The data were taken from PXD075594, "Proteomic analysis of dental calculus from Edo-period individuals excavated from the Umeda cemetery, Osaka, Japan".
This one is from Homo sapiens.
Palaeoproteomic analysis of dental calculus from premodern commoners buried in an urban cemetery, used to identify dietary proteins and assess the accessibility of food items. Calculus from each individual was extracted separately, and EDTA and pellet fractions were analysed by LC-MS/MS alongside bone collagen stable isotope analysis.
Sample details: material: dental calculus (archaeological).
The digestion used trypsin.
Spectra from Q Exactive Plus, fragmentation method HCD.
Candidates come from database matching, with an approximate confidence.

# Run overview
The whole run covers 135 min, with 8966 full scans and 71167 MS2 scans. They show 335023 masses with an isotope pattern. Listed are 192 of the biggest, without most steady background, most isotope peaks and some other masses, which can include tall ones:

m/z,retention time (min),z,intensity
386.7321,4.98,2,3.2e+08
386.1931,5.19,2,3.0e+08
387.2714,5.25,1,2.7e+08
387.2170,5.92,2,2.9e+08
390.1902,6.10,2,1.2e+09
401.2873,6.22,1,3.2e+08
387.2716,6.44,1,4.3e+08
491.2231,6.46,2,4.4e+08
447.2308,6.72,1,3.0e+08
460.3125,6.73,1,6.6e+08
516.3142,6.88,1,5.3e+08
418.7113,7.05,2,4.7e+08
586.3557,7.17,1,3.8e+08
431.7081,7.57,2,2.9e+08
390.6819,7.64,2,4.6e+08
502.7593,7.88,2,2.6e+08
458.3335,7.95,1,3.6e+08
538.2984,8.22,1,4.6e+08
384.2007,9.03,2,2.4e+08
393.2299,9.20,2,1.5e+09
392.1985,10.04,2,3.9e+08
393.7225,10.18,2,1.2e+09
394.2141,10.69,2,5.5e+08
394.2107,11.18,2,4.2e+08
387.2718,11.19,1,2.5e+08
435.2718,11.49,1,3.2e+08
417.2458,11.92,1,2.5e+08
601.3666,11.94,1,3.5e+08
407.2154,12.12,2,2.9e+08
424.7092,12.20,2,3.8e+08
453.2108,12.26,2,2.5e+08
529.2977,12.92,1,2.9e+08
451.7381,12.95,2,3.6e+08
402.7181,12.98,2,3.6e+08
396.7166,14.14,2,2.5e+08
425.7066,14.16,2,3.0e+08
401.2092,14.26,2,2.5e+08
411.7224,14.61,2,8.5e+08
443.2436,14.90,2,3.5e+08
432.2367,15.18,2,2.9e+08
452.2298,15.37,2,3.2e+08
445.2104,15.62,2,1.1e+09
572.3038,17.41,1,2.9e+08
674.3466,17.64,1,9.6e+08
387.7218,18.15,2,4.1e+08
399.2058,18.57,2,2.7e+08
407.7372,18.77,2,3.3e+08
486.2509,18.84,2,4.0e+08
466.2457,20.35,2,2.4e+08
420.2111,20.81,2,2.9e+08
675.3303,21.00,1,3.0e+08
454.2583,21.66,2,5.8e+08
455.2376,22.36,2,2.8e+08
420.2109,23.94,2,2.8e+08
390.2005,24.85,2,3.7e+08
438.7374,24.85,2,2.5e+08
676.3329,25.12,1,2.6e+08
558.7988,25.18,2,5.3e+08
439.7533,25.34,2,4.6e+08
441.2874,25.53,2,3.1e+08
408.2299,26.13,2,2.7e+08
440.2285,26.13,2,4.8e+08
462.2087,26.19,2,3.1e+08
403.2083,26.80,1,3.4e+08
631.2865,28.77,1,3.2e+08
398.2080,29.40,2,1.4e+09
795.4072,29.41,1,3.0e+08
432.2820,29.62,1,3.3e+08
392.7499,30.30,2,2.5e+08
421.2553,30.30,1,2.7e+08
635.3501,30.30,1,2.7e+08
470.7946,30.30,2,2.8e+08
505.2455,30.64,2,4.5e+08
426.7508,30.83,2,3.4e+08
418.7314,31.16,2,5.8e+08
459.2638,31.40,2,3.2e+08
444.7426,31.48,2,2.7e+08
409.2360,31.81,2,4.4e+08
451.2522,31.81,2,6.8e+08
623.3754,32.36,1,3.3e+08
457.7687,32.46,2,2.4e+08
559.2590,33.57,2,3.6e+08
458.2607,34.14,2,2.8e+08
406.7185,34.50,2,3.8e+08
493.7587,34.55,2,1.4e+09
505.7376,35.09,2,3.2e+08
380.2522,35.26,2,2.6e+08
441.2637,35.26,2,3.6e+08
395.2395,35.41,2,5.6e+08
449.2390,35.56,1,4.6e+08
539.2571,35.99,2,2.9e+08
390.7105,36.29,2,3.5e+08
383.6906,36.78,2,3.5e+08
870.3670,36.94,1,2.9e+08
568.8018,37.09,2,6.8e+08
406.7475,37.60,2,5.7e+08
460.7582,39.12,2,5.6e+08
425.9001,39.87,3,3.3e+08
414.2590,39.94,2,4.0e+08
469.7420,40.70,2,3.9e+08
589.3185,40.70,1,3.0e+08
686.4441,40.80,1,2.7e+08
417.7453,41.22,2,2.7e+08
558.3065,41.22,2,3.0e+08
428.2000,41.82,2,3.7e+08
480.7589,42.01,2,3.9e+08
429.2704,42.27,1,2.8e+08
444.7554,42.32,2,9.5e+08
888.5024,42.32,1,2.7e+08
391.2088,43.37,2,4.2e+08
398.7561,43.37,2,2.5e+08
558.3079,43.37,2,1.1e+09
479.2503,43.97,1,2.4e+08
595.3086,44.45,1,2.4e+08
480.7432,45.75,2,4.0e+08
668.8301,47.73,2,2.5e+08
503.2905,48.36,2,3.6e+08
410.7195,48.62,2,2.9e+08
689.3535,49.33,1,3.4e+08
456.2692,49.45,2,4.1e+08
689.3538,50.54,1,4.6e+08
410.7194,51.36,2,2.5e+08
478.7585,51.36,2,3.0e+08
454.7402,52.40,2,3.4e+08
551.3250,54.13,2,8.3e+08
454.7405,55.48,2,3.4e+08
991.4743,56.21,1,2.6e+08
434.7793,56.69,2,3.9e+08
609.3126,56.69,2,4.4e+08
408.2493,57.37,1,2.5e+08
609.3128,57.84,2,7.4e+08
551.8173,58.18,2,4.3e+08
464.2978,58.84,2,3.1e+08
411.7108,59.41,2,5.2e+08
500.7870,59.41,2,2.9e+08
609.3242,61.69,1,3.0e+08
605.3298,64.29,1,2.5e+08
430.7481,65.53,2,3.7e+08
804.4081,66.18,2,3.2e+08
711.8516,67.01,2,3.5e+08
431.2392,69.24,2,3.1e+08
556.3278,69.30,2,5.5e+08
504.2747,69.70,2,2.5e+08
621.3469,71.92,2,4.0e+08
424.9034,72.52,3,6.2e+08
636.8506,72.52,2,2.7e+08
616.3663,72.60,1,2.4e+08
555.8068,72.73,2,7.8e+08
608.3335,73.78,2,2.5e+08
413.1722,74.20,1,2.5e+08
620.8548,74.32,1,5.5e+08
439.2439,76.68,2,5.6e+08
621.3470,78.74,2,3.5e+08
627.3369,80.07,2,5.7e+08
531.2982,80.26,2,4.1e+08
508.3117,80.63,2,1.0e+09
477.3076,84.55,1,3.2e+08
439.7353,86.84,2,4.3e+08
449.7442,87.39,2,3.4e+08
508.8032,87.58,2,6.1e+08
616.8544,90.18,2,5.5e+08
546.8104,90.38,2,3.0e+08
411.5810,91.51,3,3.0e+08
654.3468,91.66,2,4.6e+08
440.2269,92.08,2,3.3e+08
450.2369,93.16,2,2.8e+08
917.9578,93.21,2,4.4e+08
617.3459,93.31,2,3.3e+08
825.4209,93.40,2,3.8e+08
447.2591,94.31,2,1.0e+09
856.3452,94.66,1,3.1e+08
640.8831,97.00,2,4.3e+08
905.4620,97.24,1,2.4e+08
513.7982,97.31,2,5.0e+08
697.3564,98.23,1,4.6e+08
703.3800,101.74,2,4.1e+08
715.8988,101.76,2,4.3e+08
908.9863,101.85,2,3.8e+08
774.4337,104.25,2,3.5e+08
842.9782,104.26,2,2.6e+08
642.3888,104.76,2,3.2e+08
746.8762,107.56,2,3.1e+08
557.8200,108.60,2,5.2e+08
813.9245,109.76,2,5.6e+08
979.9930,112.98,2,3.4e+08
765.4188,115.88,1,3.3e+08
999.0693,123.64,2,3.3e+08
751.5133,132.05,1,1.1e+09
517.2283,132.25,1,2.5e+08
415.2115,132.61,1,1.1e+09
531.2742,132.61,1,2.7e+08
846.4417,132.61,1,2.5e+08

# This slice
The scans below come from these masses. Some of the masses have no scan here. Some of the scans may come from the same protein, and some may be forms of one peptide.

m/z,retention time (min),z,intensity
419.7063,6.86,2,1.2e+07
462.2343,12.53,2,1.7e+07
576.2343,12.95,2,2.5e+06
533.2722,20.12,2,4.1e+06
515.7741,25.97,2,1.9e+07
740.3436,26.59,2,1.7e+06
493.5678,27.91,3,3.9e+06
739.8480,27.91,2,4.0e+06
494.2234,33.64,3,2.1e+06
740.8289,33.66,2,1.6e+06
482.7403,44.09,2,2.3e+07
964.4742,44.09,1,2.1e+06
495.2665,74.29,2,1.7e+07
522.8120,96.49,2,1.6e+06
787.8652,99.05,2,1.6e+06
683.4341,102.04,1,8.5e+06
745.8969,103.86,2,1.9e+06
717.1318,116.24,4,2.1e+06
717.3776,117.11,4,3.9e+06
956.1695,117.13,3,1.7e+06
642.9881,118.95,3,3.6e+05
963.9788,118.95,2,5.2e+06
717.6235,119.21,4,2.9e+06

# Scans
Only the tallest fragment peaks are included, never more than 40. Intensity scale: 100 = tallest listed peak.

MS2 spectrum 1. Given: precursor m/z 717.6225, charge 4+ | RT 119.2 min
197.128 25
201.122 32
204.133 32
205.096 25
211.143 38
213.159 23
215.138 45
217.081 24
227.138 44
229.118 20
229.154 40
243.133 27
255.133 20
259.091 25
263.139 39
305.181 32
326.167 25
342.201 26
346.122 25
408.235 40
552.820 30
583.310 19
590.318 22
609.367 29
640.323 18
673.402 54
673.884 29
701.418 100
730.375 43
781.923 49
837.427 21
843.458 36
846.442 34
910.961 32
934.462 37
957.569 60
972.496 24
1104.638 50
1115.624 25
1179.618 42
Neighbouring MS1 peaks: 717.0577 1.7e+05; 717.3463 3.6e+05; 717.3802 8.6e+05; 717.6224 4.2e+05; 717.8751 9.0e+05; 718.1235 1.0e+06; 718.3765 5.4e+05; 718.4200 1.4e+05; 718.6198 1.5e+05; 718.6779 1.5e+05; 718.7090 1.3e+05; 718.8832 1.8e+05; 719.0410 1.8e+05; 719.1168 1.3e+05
Peak annotations: 204.133 (y2 +GK), 305.181 (y3 +T), 701.418 (y7), 957.569 (y10 +GAK), 1104.638 (y11 +F), 552.820 (y11^2), 609.367 (y12^2 +L), 673.884 (y13^2 +Q[Deamidated]), 781.923 (y15^2 +SE), 846.442 (y16^2 +Q[Deamidated]), 910.961 (y17^2 +E), 205.096 (b2 +GF), 934.462 (b8), 201.122 (y4-NH3^2), 197.128 (int PV), 211.143 (int PI), 215.138 (int LT), 217.081 (int Q[Deamidated]S), 243.133 (int LE), 259.091 (int EQ[Deamidated]), 346.122 (int EQ[Deamidated]S), 583.310 (int PIKED), 730.375 (int PIKEDF)
Sequence: GFPIKEDFLEQ[Deamidated]SEQ[Deamidated]LFGAKPVSLTGK
Certainty: 90%
Could also be: -
From: Alpha-2-antiplasmin (SERPINF2, P08697)

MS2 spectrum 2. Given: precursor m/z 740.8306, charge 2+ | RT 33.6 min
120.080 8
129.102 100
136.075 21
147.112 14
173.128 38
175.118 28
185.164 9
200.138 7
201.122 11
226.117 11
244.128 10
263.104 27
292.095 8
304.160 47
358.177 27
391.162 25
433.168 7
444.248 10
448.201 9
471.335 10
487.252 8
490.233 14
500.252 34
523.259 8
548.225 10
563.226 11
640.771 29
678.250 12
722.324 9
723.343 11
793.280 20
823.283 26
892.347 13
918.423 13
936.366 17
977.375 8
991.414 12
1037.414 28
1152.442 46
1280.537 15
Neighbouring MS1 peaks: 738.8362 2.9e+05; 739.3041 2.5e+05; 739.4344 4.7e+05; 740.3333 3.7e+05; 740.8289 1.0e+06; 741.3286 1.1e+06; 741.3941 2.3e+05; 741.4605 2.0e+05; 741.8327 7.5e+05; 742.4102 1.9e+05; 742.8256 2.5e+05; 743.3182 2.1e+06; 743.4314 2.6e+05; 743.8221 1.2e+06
Peak annotations: 175.118 (y1 +R), 304.160 (y2 +E), 548.225 (y4 +Q[Deamidated]D), 823.283 (y6 +C[Carbamidomethyl]N[Deamidated]), 936.366 (y7 +I), 1037.414 (y8 +T), 1152.442 (y9 +D), 1280.537 (y10 +K), 640.771 (y10^2), 201.122 (b2 +SI), 173.128 (a2)
Sequence: SIKDTIC[Carbamidomethyl]N[Deamidated]Q[Deamidated]DER
Certainty: 99%
Could also be: -
From: Coronin-1C (CORO1C, Q9ULV4)

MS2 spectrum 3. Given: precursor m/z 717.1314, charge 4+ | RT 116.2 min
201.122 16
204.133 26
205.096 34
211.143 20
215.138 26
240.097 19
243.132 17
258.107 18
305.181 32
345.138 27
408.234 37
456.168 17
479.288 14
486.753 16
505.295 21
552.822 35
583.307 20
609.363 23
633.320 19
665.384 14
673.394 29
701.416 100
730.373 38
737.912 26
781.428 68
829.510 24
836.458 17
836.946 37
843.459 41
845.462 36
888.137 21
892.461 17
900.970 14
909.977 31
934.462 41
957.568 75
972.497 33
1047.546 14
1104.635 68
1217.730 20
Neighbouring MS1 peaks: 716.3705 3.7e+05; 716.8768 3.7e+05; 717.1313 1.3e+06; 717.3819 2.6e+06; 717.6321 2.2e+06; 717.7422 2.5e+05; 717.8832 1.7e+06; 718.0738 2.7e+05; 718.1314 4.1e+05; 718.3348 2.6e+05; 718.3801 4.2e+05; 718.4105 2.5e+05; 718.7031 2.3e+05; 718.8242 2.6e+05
Against scan 1, the neutral mass is about 1.96 Da lighter. The peaks in common include that scan's b8, y2, y3, y7, y10, y11, y11^2 and y12^2. Shifted by that mass, divided by the ion's charge: scan 1's y16^2 to 845.462, y17^2 to 909.977.
Peak annotations: 204.133 (y2 +GK), 305.181 (y3 +T), 505.295 (y5 +SL), 701.416 (y7 +PV), 829.510 (y8 +K), 957.568 (y10 +GA), 479.288 (y10^2), 1104.635 (y11 +F), 552.822 (y11^2), 1217.730 (y12 +L), 609.363 (y12^2), 673.394 (y13^2 +Q), 737.912 (y14^2 +E), 781.428 (y15^2 +S), 845.462 (y16^2 +Q), 909.977 (y17^2 +E), 205.096 (b2 +GF), 934.462 (b8), 1047.546 (b9 +L), 201.122 (y4-NH3^2), 836.458 (y16-H2O^2), 836.946 (y16-NH3^2), 900.970 (y17-H2O^2), 211.143 (int PI), 215.138 (int LT), 240.097 (int EQ-H2O), 243.132 (int LE), 258.107 (int EQ), 345.138 (int EQS), 583.307 (int PIKED), 730.373 (int PIKEDF)
Sequence: GFPIKEDFLEQSEQLFGAKPVSLTGK
Certainty: 99%
Could also be: -
From: Alpha-2-antiplasmin (SERPINF2, P08697)

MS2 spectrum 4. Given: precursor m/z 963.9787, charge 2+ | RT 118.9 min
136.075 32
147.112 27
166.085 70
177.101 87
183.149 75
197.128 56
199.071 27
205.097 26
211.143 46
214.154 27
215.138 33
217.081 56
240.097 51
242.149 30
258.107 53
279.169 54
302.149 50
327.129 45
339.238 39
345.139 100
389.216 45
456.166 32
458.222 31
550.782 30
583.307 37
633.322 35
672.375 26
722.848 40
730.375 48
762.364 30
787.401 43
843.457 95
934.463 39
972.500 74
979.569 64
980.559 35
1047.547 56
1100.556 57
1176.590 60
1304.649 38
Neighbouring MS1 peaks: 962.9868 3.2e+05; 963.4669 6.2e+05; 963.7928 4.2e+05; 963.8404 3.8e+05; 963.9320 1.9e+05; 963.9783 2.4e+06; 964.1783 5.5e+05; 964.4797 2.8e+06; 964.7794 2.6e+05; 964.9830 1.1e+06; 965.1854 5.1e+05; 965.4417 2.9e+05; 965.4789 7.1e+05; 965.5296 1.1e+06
Against scan 3, this peptide measures about 938.55 Da lighter. Shared peaks include scan 3's b2, b8 and b9. Shifted by that mass: that scan's y11 to 166.085 (y1 here), y12 to 279.169 (y2 here).
Peak annotations: 166.085 (y1 +F), 279.169 (y2 +L), 205.097 (b2 +GF), 302.149 (b3 +P), 672.375 (b6 +IKE), 787.401 (b7 +D), 934.463 (b8 +F), 1047.547 (b9 +L), 1176.590 (b10 +E), 1304.649 (b11 +Q), 389.216 (y3-H2O), 177.101 (a2), 327.129 (int EQS-H2O), 339.238 (int PIK), 345.139 (int EQS), 458.222 (int LEQS), 583.307 (int PIKED), 730.375 (int PIKEDF)
Sequence: GFPIKEDFLEQSEQLF
Certainty: 99%
Could also be: -
From: Alpha-2-antiplasmin (SERPINF2, P08697)

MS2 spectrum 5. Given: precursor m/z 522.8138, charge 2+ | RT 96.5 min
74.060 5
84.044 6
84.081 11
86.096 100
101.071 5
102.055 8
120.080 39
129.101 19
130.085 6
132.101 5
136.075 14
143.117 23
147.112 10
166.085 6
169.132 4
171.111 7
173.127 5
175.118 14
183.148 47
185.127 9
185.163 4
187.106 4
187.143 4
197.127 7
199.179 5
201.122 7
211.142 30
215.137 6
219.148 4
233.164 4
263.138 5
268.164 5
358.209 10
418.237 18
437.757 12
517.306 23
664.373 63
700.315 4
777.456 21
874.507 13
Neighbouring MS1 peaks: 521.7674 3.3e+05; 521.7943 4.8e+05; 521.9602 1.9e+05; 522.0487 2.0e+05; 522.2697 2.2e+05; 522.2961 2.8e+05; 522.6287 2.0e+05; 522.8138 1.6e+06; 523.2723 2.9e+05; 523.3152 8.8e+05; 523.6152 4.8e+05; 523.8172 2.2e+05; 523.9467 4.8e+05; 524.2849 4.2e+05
Peak annotations: 175.118 (y1 +R), 418.237 (y4 +GSV), 517.306 (y5 +V), 664.373 (y6 +F), 777.456 (y7 +L), 874.507 (y8 +P), 437.757 (y8^2), 171.111 (b2 +GL), 268.164 (b3 +P), 143.117 (a2), 183.148 (int LP-CO), 187.106 (int SV), 211.142 (int LP), 358.209 (int PLF), 86.096 (imm(L/I)), 120.080 (imm(F))
Sequence: GLPLFVGSVR
Certainty: 99%
Could also be: -
From: Alpha-2-antiplasmin (SERPINF2, P08697)

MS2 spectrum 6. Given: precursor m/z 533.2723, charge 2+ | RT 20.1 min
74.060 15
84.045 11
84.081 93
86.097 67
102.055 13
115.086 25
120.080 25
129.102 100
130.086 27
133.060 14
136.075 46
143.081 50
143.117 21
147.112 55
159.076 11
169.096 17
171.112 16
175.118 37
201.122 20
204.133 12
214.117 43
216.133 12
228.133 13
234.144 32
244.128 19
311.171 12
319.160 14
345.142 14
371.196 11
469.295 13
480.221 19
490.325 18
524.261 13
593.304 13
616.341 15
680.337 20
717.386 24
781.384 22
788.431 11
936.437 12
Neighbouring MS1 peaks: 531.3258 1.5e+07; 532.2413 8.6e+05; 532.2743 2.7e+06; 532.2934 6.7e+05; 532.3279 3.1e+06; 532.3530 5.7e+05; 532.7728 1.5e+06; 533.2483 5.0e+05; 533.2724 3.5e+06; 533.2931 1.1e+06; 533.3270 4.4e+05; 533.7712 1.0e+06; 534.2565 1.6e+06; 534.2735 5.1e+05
Peak annotations: 175.118 (y1 +R), 480.221 (y4 +AM[Oxidation]S), 593.304 (y5 +I), 680.337 (y6 +S), 781.384 (y7 +T), 143.081 (b2 +AA), 214.117 (b3 +A), 616.341 (y6-CH4SO), 717.386 (y7-CH4SO), 115.086 (a2), 524.261 (precursor-H2O^2), 244.128 (int AAT), 74.060 (imm(T)), 86.097 (imm(L/I))
Sequence: AAAATSIAM[Oxidation]SR
Certainty: 99%
Could also be: -
From: Alpha-2-antiplasmin (SERPINF2, P08697)

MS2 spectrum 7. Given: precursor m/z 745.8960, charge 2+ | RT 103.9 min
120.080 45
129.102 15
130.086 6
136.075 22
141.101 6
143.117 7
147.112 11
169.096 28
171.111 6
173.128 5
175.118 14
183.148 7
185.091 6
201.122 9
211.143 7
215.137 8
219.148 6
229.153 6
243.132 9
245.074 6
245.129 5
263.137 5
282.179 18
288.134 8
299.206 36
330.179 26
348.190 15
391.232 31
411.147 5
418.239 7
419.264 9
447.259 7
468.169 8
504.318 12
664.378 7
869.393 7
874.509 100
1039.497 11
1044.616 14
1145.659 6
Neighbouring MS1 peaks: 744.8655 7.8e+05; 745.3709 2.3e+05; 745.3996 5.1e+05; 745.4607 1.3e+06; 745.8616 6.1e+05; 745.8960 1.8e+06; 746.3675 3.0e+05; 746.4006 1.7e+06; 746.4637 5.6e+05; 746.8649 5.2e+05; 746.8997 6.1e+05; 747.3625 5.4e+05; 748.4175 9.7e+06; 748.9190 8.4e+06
Relative to scan 5, this peptide measures about 446.16 Da heavier. Recurring here: that scan's y1, y4, y6 and y8.
Peak annotations: 175.118 (y1 +R), 418.239 (y4 +GSV), 664.378 (y6 +FV), 874.509 (y8 +PL), 1044.616 (y10 +GL), 1145.659 (y11 +T), 245.074 (b2 +ED), 120.080 (imm(F))
Sequence: EDTTGLPLFVGSVR
Certainty: 99%
Could also be: -
From: Alpha-2-antiplasmin (SERPINF2, P08697)

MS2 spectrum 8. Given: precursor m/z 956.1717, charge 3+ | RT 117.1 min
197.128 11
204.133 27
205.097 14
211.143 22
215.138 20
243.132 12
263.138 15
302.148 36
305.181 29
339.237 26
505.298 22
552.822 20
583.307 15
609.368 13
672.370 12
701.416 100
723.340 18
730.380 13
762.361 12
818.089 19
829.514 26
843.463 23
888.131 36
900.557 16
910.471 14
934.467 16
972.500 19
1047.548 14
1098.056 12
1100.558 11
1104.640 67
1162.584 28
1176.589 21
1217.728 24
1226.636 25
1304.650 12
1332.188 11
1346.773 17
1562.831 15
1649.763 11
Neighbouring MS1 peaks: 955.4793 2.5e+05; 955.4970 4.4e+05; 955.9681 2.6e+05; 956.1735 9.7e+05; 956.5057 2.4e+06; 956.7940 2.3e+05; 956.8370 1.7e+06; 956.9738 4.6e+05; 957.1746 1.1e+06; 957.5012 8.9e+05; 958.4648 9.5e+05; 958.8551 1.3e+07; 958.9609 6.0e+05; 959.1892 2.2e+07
Relative to scan 1, this peptide measures about 0.97 Da lighter. Recurring here: that scan's b2, b8, y2, y3, y7, y11, y11^2 and y12^2. Shifted by that mass, divided by the ion's charge: that scan's y17^2 to 910.471.
Peak annotations: 204.133 (y2 +GK), 305.181 (y3 +T), 505.298 (y5 +SL), 701.416 (y7 +PV), 829.514 (y8 +K), 900.557 (y9 +A), 1104.640 (y11 +FG), 552.822 (y11^2), 1217.728 (y12 +L), 609.368 (y12^2), 1346.773 (y13 +Q[Deamidated]), 1562.831 (y15 +SE), 910.471 (y17^2 +EQ), 1098.056 (y20^2 +DFL), 1162.584 (y21^2 +E), 1226.636 (y22^2 +K), 888.131 (y24^3 +PI), 205.097 (b2 +GF), 302.148 (b3 +P), 672.370 (b6 +IKE), 934.467 (b8 +DF), 1047.548 (b9 +L), 1176.589 (b10 +E), 1304.650 (b11 +Q), 1649.763 (b14 +SEQ[Deamidated]), 1332.188 (b24^2), 197.128 (int PV), 211.143 (int PI), 215.138 (int LT), 243.132 (int LE), 339.237 (int PIK), 583.307 (int PIKED), 730.380 (int PIKEDF)
Sequence: GFPIKEDFLEQSEQ[Deamidated]LFGAKPVSLTGK
Certainty: 98%
Could also be: -
From: Alpha-2-antiplasmin (SERPINF2, P08697)

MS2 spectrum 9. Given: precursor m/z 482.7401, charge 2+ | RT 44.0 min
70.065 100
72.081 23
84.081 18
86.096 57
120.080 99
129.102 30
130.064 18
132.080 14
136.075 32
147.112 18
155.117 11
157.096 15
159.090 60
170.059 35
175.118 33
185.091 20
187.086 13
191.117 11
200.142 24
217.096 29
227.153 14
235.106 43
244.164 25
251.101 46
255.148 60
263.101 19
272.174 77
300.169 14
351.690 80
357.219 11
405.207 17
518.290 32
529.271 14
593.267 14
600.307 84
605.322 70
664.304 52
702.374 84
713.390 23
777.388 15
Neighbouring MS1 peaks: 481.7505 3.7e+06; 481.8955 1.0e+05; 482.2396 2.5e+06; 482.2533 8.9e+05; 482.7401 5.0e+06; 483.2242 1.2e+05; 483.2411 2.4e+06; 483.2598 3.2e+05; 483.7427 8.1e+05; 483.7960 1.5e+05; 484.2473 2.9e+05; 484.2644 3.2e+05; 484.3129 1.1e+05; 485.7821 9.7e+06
Peak annotations: 175.118 (y1 +R), 405.207 (y3 +TQ[Deamidated]), 518.290 (y4 +L), 605.322 (y5 +S), 702.374 (y6 +P), 351.690 (y6^2), 263.101 (b2 +FD), 235.106 (a2), 157.096 (int PS-CO), 185.091 (int PS), 70.065 (imm(P)), 86.096 (imm(L/I)), 120.080 (imm(F))
Sequence: FDPSLTQ[Deamidated]R
Certainty: 98%
Could also be: -
From: Alpha-2-antiplasmin (SERPINF2, P08697)

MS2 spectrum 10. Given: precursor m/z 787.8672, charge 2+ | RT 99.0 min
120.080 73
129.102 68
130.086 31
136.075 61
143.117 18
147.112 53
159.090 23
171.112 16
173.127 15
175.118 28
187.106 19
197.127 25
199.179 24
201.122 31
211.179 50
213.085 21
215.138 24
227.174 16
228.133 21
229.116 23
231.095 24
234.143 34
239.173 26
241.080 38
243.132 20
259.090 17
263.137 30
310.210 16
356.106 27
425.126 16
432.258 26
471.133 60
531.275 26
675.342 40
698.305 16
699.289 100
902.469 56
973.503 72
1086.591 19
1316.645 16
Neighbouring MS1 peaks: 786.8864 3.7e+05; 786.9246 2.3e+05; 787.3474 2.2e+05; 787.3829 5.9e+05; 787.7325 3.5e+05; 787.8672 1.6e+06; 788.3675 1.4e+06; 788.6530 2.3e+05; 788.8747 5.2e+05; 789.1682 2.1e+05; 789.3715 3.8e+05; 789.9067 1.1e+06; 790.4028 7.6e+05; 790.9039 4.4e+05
Peak annotations: 147.112 (y1 +K), 432.258 (y3 +WV), 675.342 (y5 +NQ[Deamidated]), 902.469 (y7 +NI), 973.503 (y8 +A), 1086.591 (y9 +L), 1316.645 (y11 +DD), 259.090 (b2 +Q[Deamidated]E), 129.102 (y1-H2O), 130.086 (y1-NH3), 241.080 (b2-H2O), 356.106 (b3-H2O), 471.133 (b4-H2O), 231.095 (a2), 159.090 (imm(W))
Sequence: Q[Deamidated]EDDLANINQ[Deamidated]WVK
Certainty: 50%
Could also be: Q[Deamidated]EDDLANIN[Deamidated]QWVK (45%)
From: Alpha-2-antiplasmin (SERPINF2, P08697)

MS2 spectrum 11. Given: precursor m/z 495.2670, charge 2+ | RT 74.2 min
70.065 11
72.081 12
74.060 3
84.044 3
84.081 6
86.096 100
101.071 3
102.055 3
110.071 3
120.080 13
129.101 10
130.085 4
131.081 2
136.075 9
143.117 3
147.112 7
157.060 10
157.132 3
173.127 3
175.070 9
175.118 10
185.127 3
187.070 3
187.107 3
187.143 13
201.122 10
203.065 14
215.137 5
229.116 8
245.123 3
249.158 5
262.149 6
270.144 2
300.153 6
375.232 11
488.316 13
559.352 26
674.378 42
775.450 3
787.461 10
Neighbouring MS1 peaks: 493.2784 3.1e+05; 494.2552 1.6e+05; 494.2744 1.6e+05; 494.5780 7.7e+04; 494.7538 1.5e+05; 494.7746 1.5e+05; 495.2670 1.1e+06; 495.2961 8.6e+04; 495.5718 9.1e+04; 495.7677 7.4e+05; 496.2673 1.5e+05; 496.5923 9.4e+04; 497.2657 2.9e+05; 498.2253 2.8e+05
Peak annotations: 175.118 (y1 +R), 262.149 (y2 +S), 375.232 (y3 +L), 488.316 (y4 +L), 559.352 (y5 +A), 674.378 (y6 +D), 787.461 (y7 +I), 203.065 (b2 +SN[Deamidated]), 245.123 (y2-NH3), 175.070 (a2), 157.132 (int AL-CO), 173.127 (int LS-CO), 185.127 (int AL), 187.070 (int DA), 201.122 (int LS), 229.116 (int N[Deamidated]I), 300.153 (int IDA), 86.096 (imm(L/I))
Sequence: SN[Deamidated]IDALLSR
Certainty: 98%
Could also be: -
From: RNA-binding protein Raly (RALY, Q9UKM9)

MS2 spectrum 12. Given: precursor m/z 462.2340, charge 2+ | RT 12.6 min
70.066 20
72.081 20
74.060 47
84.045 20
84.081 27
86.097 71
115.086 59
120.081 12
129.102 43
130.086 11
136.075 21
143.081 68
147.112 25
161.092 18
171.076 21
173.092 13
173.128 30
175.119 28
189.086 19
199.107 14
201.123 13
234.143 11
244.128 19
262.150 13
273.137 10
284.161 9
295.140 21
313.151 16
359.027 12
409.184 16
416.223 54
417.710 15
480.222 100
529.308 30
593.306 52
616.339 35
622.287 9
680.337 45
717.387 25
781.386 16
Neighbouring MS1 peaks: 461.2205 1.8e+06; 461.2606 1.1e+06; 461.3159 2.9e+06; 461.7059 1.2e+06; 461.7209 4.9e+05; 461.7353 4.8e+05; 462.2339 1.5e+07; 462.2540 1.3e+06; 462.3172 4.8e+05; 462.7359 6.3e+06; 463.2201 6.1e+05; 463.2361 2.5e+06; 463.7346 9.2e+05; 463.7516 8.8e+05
Against scan 6, the neutral mass is about 142.08 Da lighter. Recurring here: scan 6's b2, y1, y4, y5, y6 and y7.
Peak annotations: 175.119 (y1 +R), 262.150 (y2 +S), 409.184 (y3 +M[Oxidation]), 480.222 (y4 +A), 593.306 (y5 +I), 680.337 (y6 +S), 781.386 (y7 +T), 143.081 (b2 +AA), 244.128 (b3 +T), 416.223 (y4-CH4SO), 529.308 (y5-CH4SO), 616.339 (y6-CH4SO), 717.387 (y7-CH4SO), 417.710 (y8-H2O^2), 313.151 (b4-H2O), 115.086 (a2), 161.092 (int TS-CO), 171.076 (int TS-H2O), 173.092 (int AT), 173.128 (int SI-CO), 189.086 (int TS), 201.123 (int SI), 74.060 (imm(T)), 86.097 (imm(L/I))
Sequence: AATSIAM[Oxidation]SR
Certainty: 99%
Could also be: -
From: Alpha-2-antiplasmin (SERPINF2, P08697)

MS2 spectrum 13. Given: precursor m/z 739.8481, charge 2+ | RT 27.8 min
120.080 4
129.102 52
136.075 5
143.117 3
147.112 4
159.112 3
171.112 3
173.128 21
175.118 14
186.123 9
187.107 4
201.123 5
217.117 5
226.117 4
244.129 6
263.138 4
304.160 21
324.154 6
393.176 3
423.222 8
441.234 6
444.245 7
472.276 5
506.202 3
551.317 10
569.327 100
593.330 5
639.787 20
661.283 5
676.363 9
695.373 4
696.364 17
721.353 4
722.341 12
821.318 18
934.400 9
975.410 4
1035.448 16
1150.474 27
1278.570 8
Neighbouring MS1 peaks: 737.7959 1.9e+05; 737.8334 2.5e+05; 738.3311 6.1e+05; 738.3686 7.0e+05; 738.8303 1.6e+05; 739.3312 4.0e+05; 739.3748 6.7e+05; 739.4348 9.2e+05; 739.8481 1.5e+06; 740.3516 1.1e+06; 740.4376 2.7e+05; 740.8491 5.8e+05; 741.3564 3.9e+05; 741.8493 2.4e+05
Compared with scan 2, the neutral mass is about 1.96 Da lighter. Shared peaks include that scan's b2, y1 and y2. Moved by the same mass: scan 2's y6 to 821.318, y7 to 934.400, y8 to 1035.448, y9 to 1150.474, y10 to 1278.570.
Peak annotations: 175.118 (y1 +R), 304.160 (y2 +E), 661.283 (y5 +NQD), 821.318 (y6 +C[Carbamidomethyl]), 934.400 (y7 +I), 1035.448 (y8 +T), 1150.474 (y9 +D), 1278.570 (y10 +K), 639.787 (y10^2), 201.123 (b2 +SI), 444.245 (b4 +KD), 173.128 (a2)
Sequence: SIKDTIC[Carbamidomethyl]NQDER
Certainty: 99%
Could also be: -
From: Coronin-1C (CORO1C, Q9ULV4)

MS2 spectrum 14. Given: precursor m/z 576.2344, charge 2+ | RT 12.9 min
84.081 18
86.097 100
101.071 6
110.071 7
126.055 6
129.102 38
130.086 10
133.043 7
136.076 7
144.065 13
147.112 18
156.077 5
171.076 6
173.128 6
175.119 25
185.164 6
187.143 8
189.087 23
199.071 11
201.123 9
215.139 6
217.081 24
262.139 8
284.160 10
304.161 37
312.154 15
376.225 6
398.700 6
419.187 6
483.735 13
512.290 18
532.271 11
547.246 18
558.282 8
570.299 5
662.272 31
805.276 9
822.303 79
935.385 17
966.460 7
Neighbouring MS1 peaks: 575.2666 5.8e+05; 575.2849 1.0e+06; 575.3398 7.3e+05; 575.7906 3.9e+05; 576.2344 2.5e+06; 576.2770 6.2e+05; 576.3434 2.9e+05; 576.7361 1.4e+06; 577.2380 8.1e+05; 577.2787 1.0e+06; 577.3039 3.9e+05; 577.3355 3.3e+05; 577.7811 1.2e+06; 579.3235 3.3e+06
Peak annotations: 175.119 (y1 +R), 304.161 (y2 +E), 419.187 (y3 +D), 547.246 (y4 +Q), 662.272 (y5 +N[Deamidated]), 822.303 (y6 +C[Carbamidomethyl]), 935.385 (y7 +I), 217.081 (b2 +DT), 805.276 (y6-NH3), 199.071 (b2-H2O), 312.154 (b3-H2O), 189.087 (a2), 187.143 (int TI-CO), 215.139 (int TI), 86.097 (imm(L/I)), 101.071 (imm(Q)), 133.043 (imm(C(cam)))
Sequence: DTIC[Carbamidomethyl]N[Deamidated]QDER
Certainty: 95%
Could also be: -
From: Coronin-1C (CORO1C, Q9ULV4)

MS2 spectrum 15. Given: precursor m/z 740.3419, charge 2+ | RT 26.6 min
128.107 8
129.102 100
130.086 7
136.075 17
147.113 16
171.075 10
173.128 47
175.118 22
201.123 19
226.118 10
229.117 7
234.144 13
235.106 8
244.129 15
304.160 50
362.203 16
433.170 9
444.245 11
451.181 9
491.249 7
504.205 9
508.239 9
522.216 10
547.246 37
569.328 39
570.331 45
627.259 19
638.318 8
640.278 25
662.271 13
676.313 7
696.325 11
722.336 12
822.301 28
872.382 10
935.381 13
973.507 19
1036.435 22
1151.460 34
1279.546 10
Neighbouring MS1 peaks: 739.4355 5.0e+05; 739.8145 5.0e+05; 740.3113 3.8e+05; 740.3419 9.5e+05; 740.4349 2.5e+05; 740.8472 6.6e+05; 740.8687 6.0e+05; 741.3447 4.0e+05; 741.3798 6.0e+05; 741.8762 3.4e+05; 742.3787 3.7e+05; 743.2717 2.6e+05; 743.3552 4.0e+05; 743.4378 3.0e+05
Against scan 2, the neutral mass is about 0.98 Da lighter. Shared peaks include scan 2's b2, y1 and y2. Moved by the same mass: that scan's y4 to 547.246, y6 to 822.301, y7 to 935.381, y8 to 1036.435, y9 to 1151.460.
Peak annotations: 175.118 (y1 +R), 304.160 (y2 +E), 547.246 (y4 +QD), 662.271 (y5 +N[Deamidated]), 822.301 (y6 +C[Carbamidomethyl]), 935.381 (y7 +I), 1036.435 (y8 +T), 1151.460 (y9 +D), 1279.546 (y10 +K), 640.278 (y10^2), 201.123 (b2 +SI), 444.245 (b4 +KD), 173.128 (a2), 244.129 (int KD)
Sequence: SIKDTIC[Carbamidomethyl]N[Deamidated]QDER
Certainty: 95%
Could also be: -
From: Coronin-1C (CORO1C, Q9ULV4)

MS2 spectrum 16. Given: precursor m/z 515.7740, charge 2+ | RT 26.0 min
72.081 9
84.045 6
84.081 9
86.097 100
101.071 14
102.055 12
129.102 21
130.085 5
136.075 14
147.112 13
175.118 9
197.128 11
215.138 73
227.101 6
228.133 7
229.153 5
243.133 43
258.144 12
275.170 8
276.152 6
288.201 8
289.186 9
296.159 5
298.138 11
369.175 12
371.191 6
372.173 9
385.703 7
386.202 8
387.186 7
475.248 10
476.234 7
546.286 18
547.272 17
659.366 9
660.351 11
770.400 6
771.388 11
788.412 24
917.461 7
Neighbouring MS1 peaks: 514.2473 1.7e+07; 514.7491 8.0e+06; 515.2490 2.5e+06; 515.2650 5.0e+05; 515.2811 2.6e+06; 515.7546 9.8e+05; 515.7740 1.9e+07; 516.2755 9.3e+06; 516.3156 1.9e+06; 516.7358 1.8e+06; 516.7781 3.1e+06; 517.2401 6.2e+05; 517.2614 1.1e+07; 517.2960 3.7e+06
Peak annotations: 147.112 (y1 +K), 275.170 (y2 +Q), 475.248 (y4 +AE), 546.286 (y5 +A), 659.366 (y6 +I), 788.412 (y7 +Q[Deamidated]), 917.461 (y8 +E), 243.133 (b2 +LE), 372.173 (b3 +Q[Deamidated]), 129.102 (y1-H2O), 130.085 (y1-NH3), 258.144 (y2-NH3), 386.202 (y3-H2O), 387.186 (y3-NH3), 770.400 (y7-H2O), 771.388 (y7-NH3), 385.703 (y7-H2O^2), 215.138 (a2), 84.045 (imm(E-H2O)), 84.081 (imm(K-NH3)), 86.097 (imm(L/I)), 101.071 (imm(Q)), 102.055 (imm(E))
Sequence: LEQ[Deamidated]IAAEQK
Certainty: 50%
Could also be: LEQIAAEQ[Deamidated]K (40%)
From: RNA-binding protein Raly (RALY, Q9UKM9)

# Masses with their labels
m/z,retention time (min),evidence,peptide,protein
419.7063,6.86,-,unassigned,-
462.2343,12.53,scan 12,AATSIAM[Oxidation]SR,SERPINF2
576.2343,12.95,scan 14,DTIC[Carbamidomethyl]N[Deamidated]QDER,CORO1C
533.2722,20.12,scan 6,AAAATSIAM[Oxidation]SR,SERPINF2
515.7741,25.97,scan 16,LEQ[Deamidated]IAAEQK (site uncertain),RALY
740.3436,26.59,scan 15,SIKDTIC[Carbamidomethyl]N[Deamidated]QDER,CORO1C
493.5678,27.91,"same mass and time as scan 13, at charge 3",SIKDTIC[Carbamidomethyl]NQDER,CORO1C
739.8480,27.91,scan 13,SIKDTIC[Carbamidomethyl]NQDER,CORO1C
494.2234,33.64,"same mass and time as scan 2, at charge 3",SIKDTIC[Carbamidomethyl]N[Deamidated]Q[Deamidated]DER,CORO1C
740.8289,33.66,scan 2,SIKDTIC[Carbamidomethyl]N[Deamidated]Q[Deamidated]DER,CORO1C
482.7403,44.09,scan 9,FDPSLTQ[Deamidated]R,SERPINF2
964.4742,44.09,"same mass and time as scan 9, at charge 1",FDPSLTQ[Deamidated]R,SERPINF2
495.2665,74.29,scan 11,SN[Deamidated]IDALLSR,RALY
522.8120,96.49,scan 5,GLPLFVGSVR,SERPINF2
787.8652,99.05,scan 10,Q[Deamidated]EDDLANINQ[Deamidated]WVK (site uncertain),SERPINF2
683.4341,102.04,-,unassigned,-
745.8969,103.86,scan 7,EDTTGLPLFVGSVR,SERPINF2
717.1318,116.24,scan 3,GFPIKEDFLEQSEQLFGAKPVSLTGK,SERPINF2
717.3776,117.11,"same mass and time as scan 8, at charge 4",GFPIKEDFLEQSEQ[Deamidated]LFGAKPVSLTGK,SERPINF2
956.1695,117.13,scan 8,GFPIKEDFLEQSEQ[Deamidated]LFGAKPVSLTGK,SERPINF2
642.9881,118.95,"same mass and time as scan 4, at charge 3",GFPIKEDFLEQSEQLF,SERPINF2
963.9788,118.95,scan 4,GFPIKEDFLEQSEQLF,SERPINF2
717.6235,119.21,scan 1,GFPIKEDFLEQ[Deamidated]SEQ[Deamidated]LFGAKPVSLTGK,SERPINF2

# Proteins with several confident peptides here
- Scans 1, 3, 4, 5, 6, 7, 8, 9, 10 and 12: 8 peptides of Alpha-2-antiplasmin (SERPINF2, P08697). These scans cover residues 171-209, 245-252, 393-403 and 421-434 of its 491 residues.
- Scans 2, 13, 14 and 15: 2 peptides of Coronin-1C (CORO1C, Q9ULV4). These scans cover residues 450-461 of its 474 residues.
- Scans 11 and 16: 2 peptides of RNA-binding protein Raly (RALY, Q9UKM9). These scans cover residues 199-216 of its 306 residues.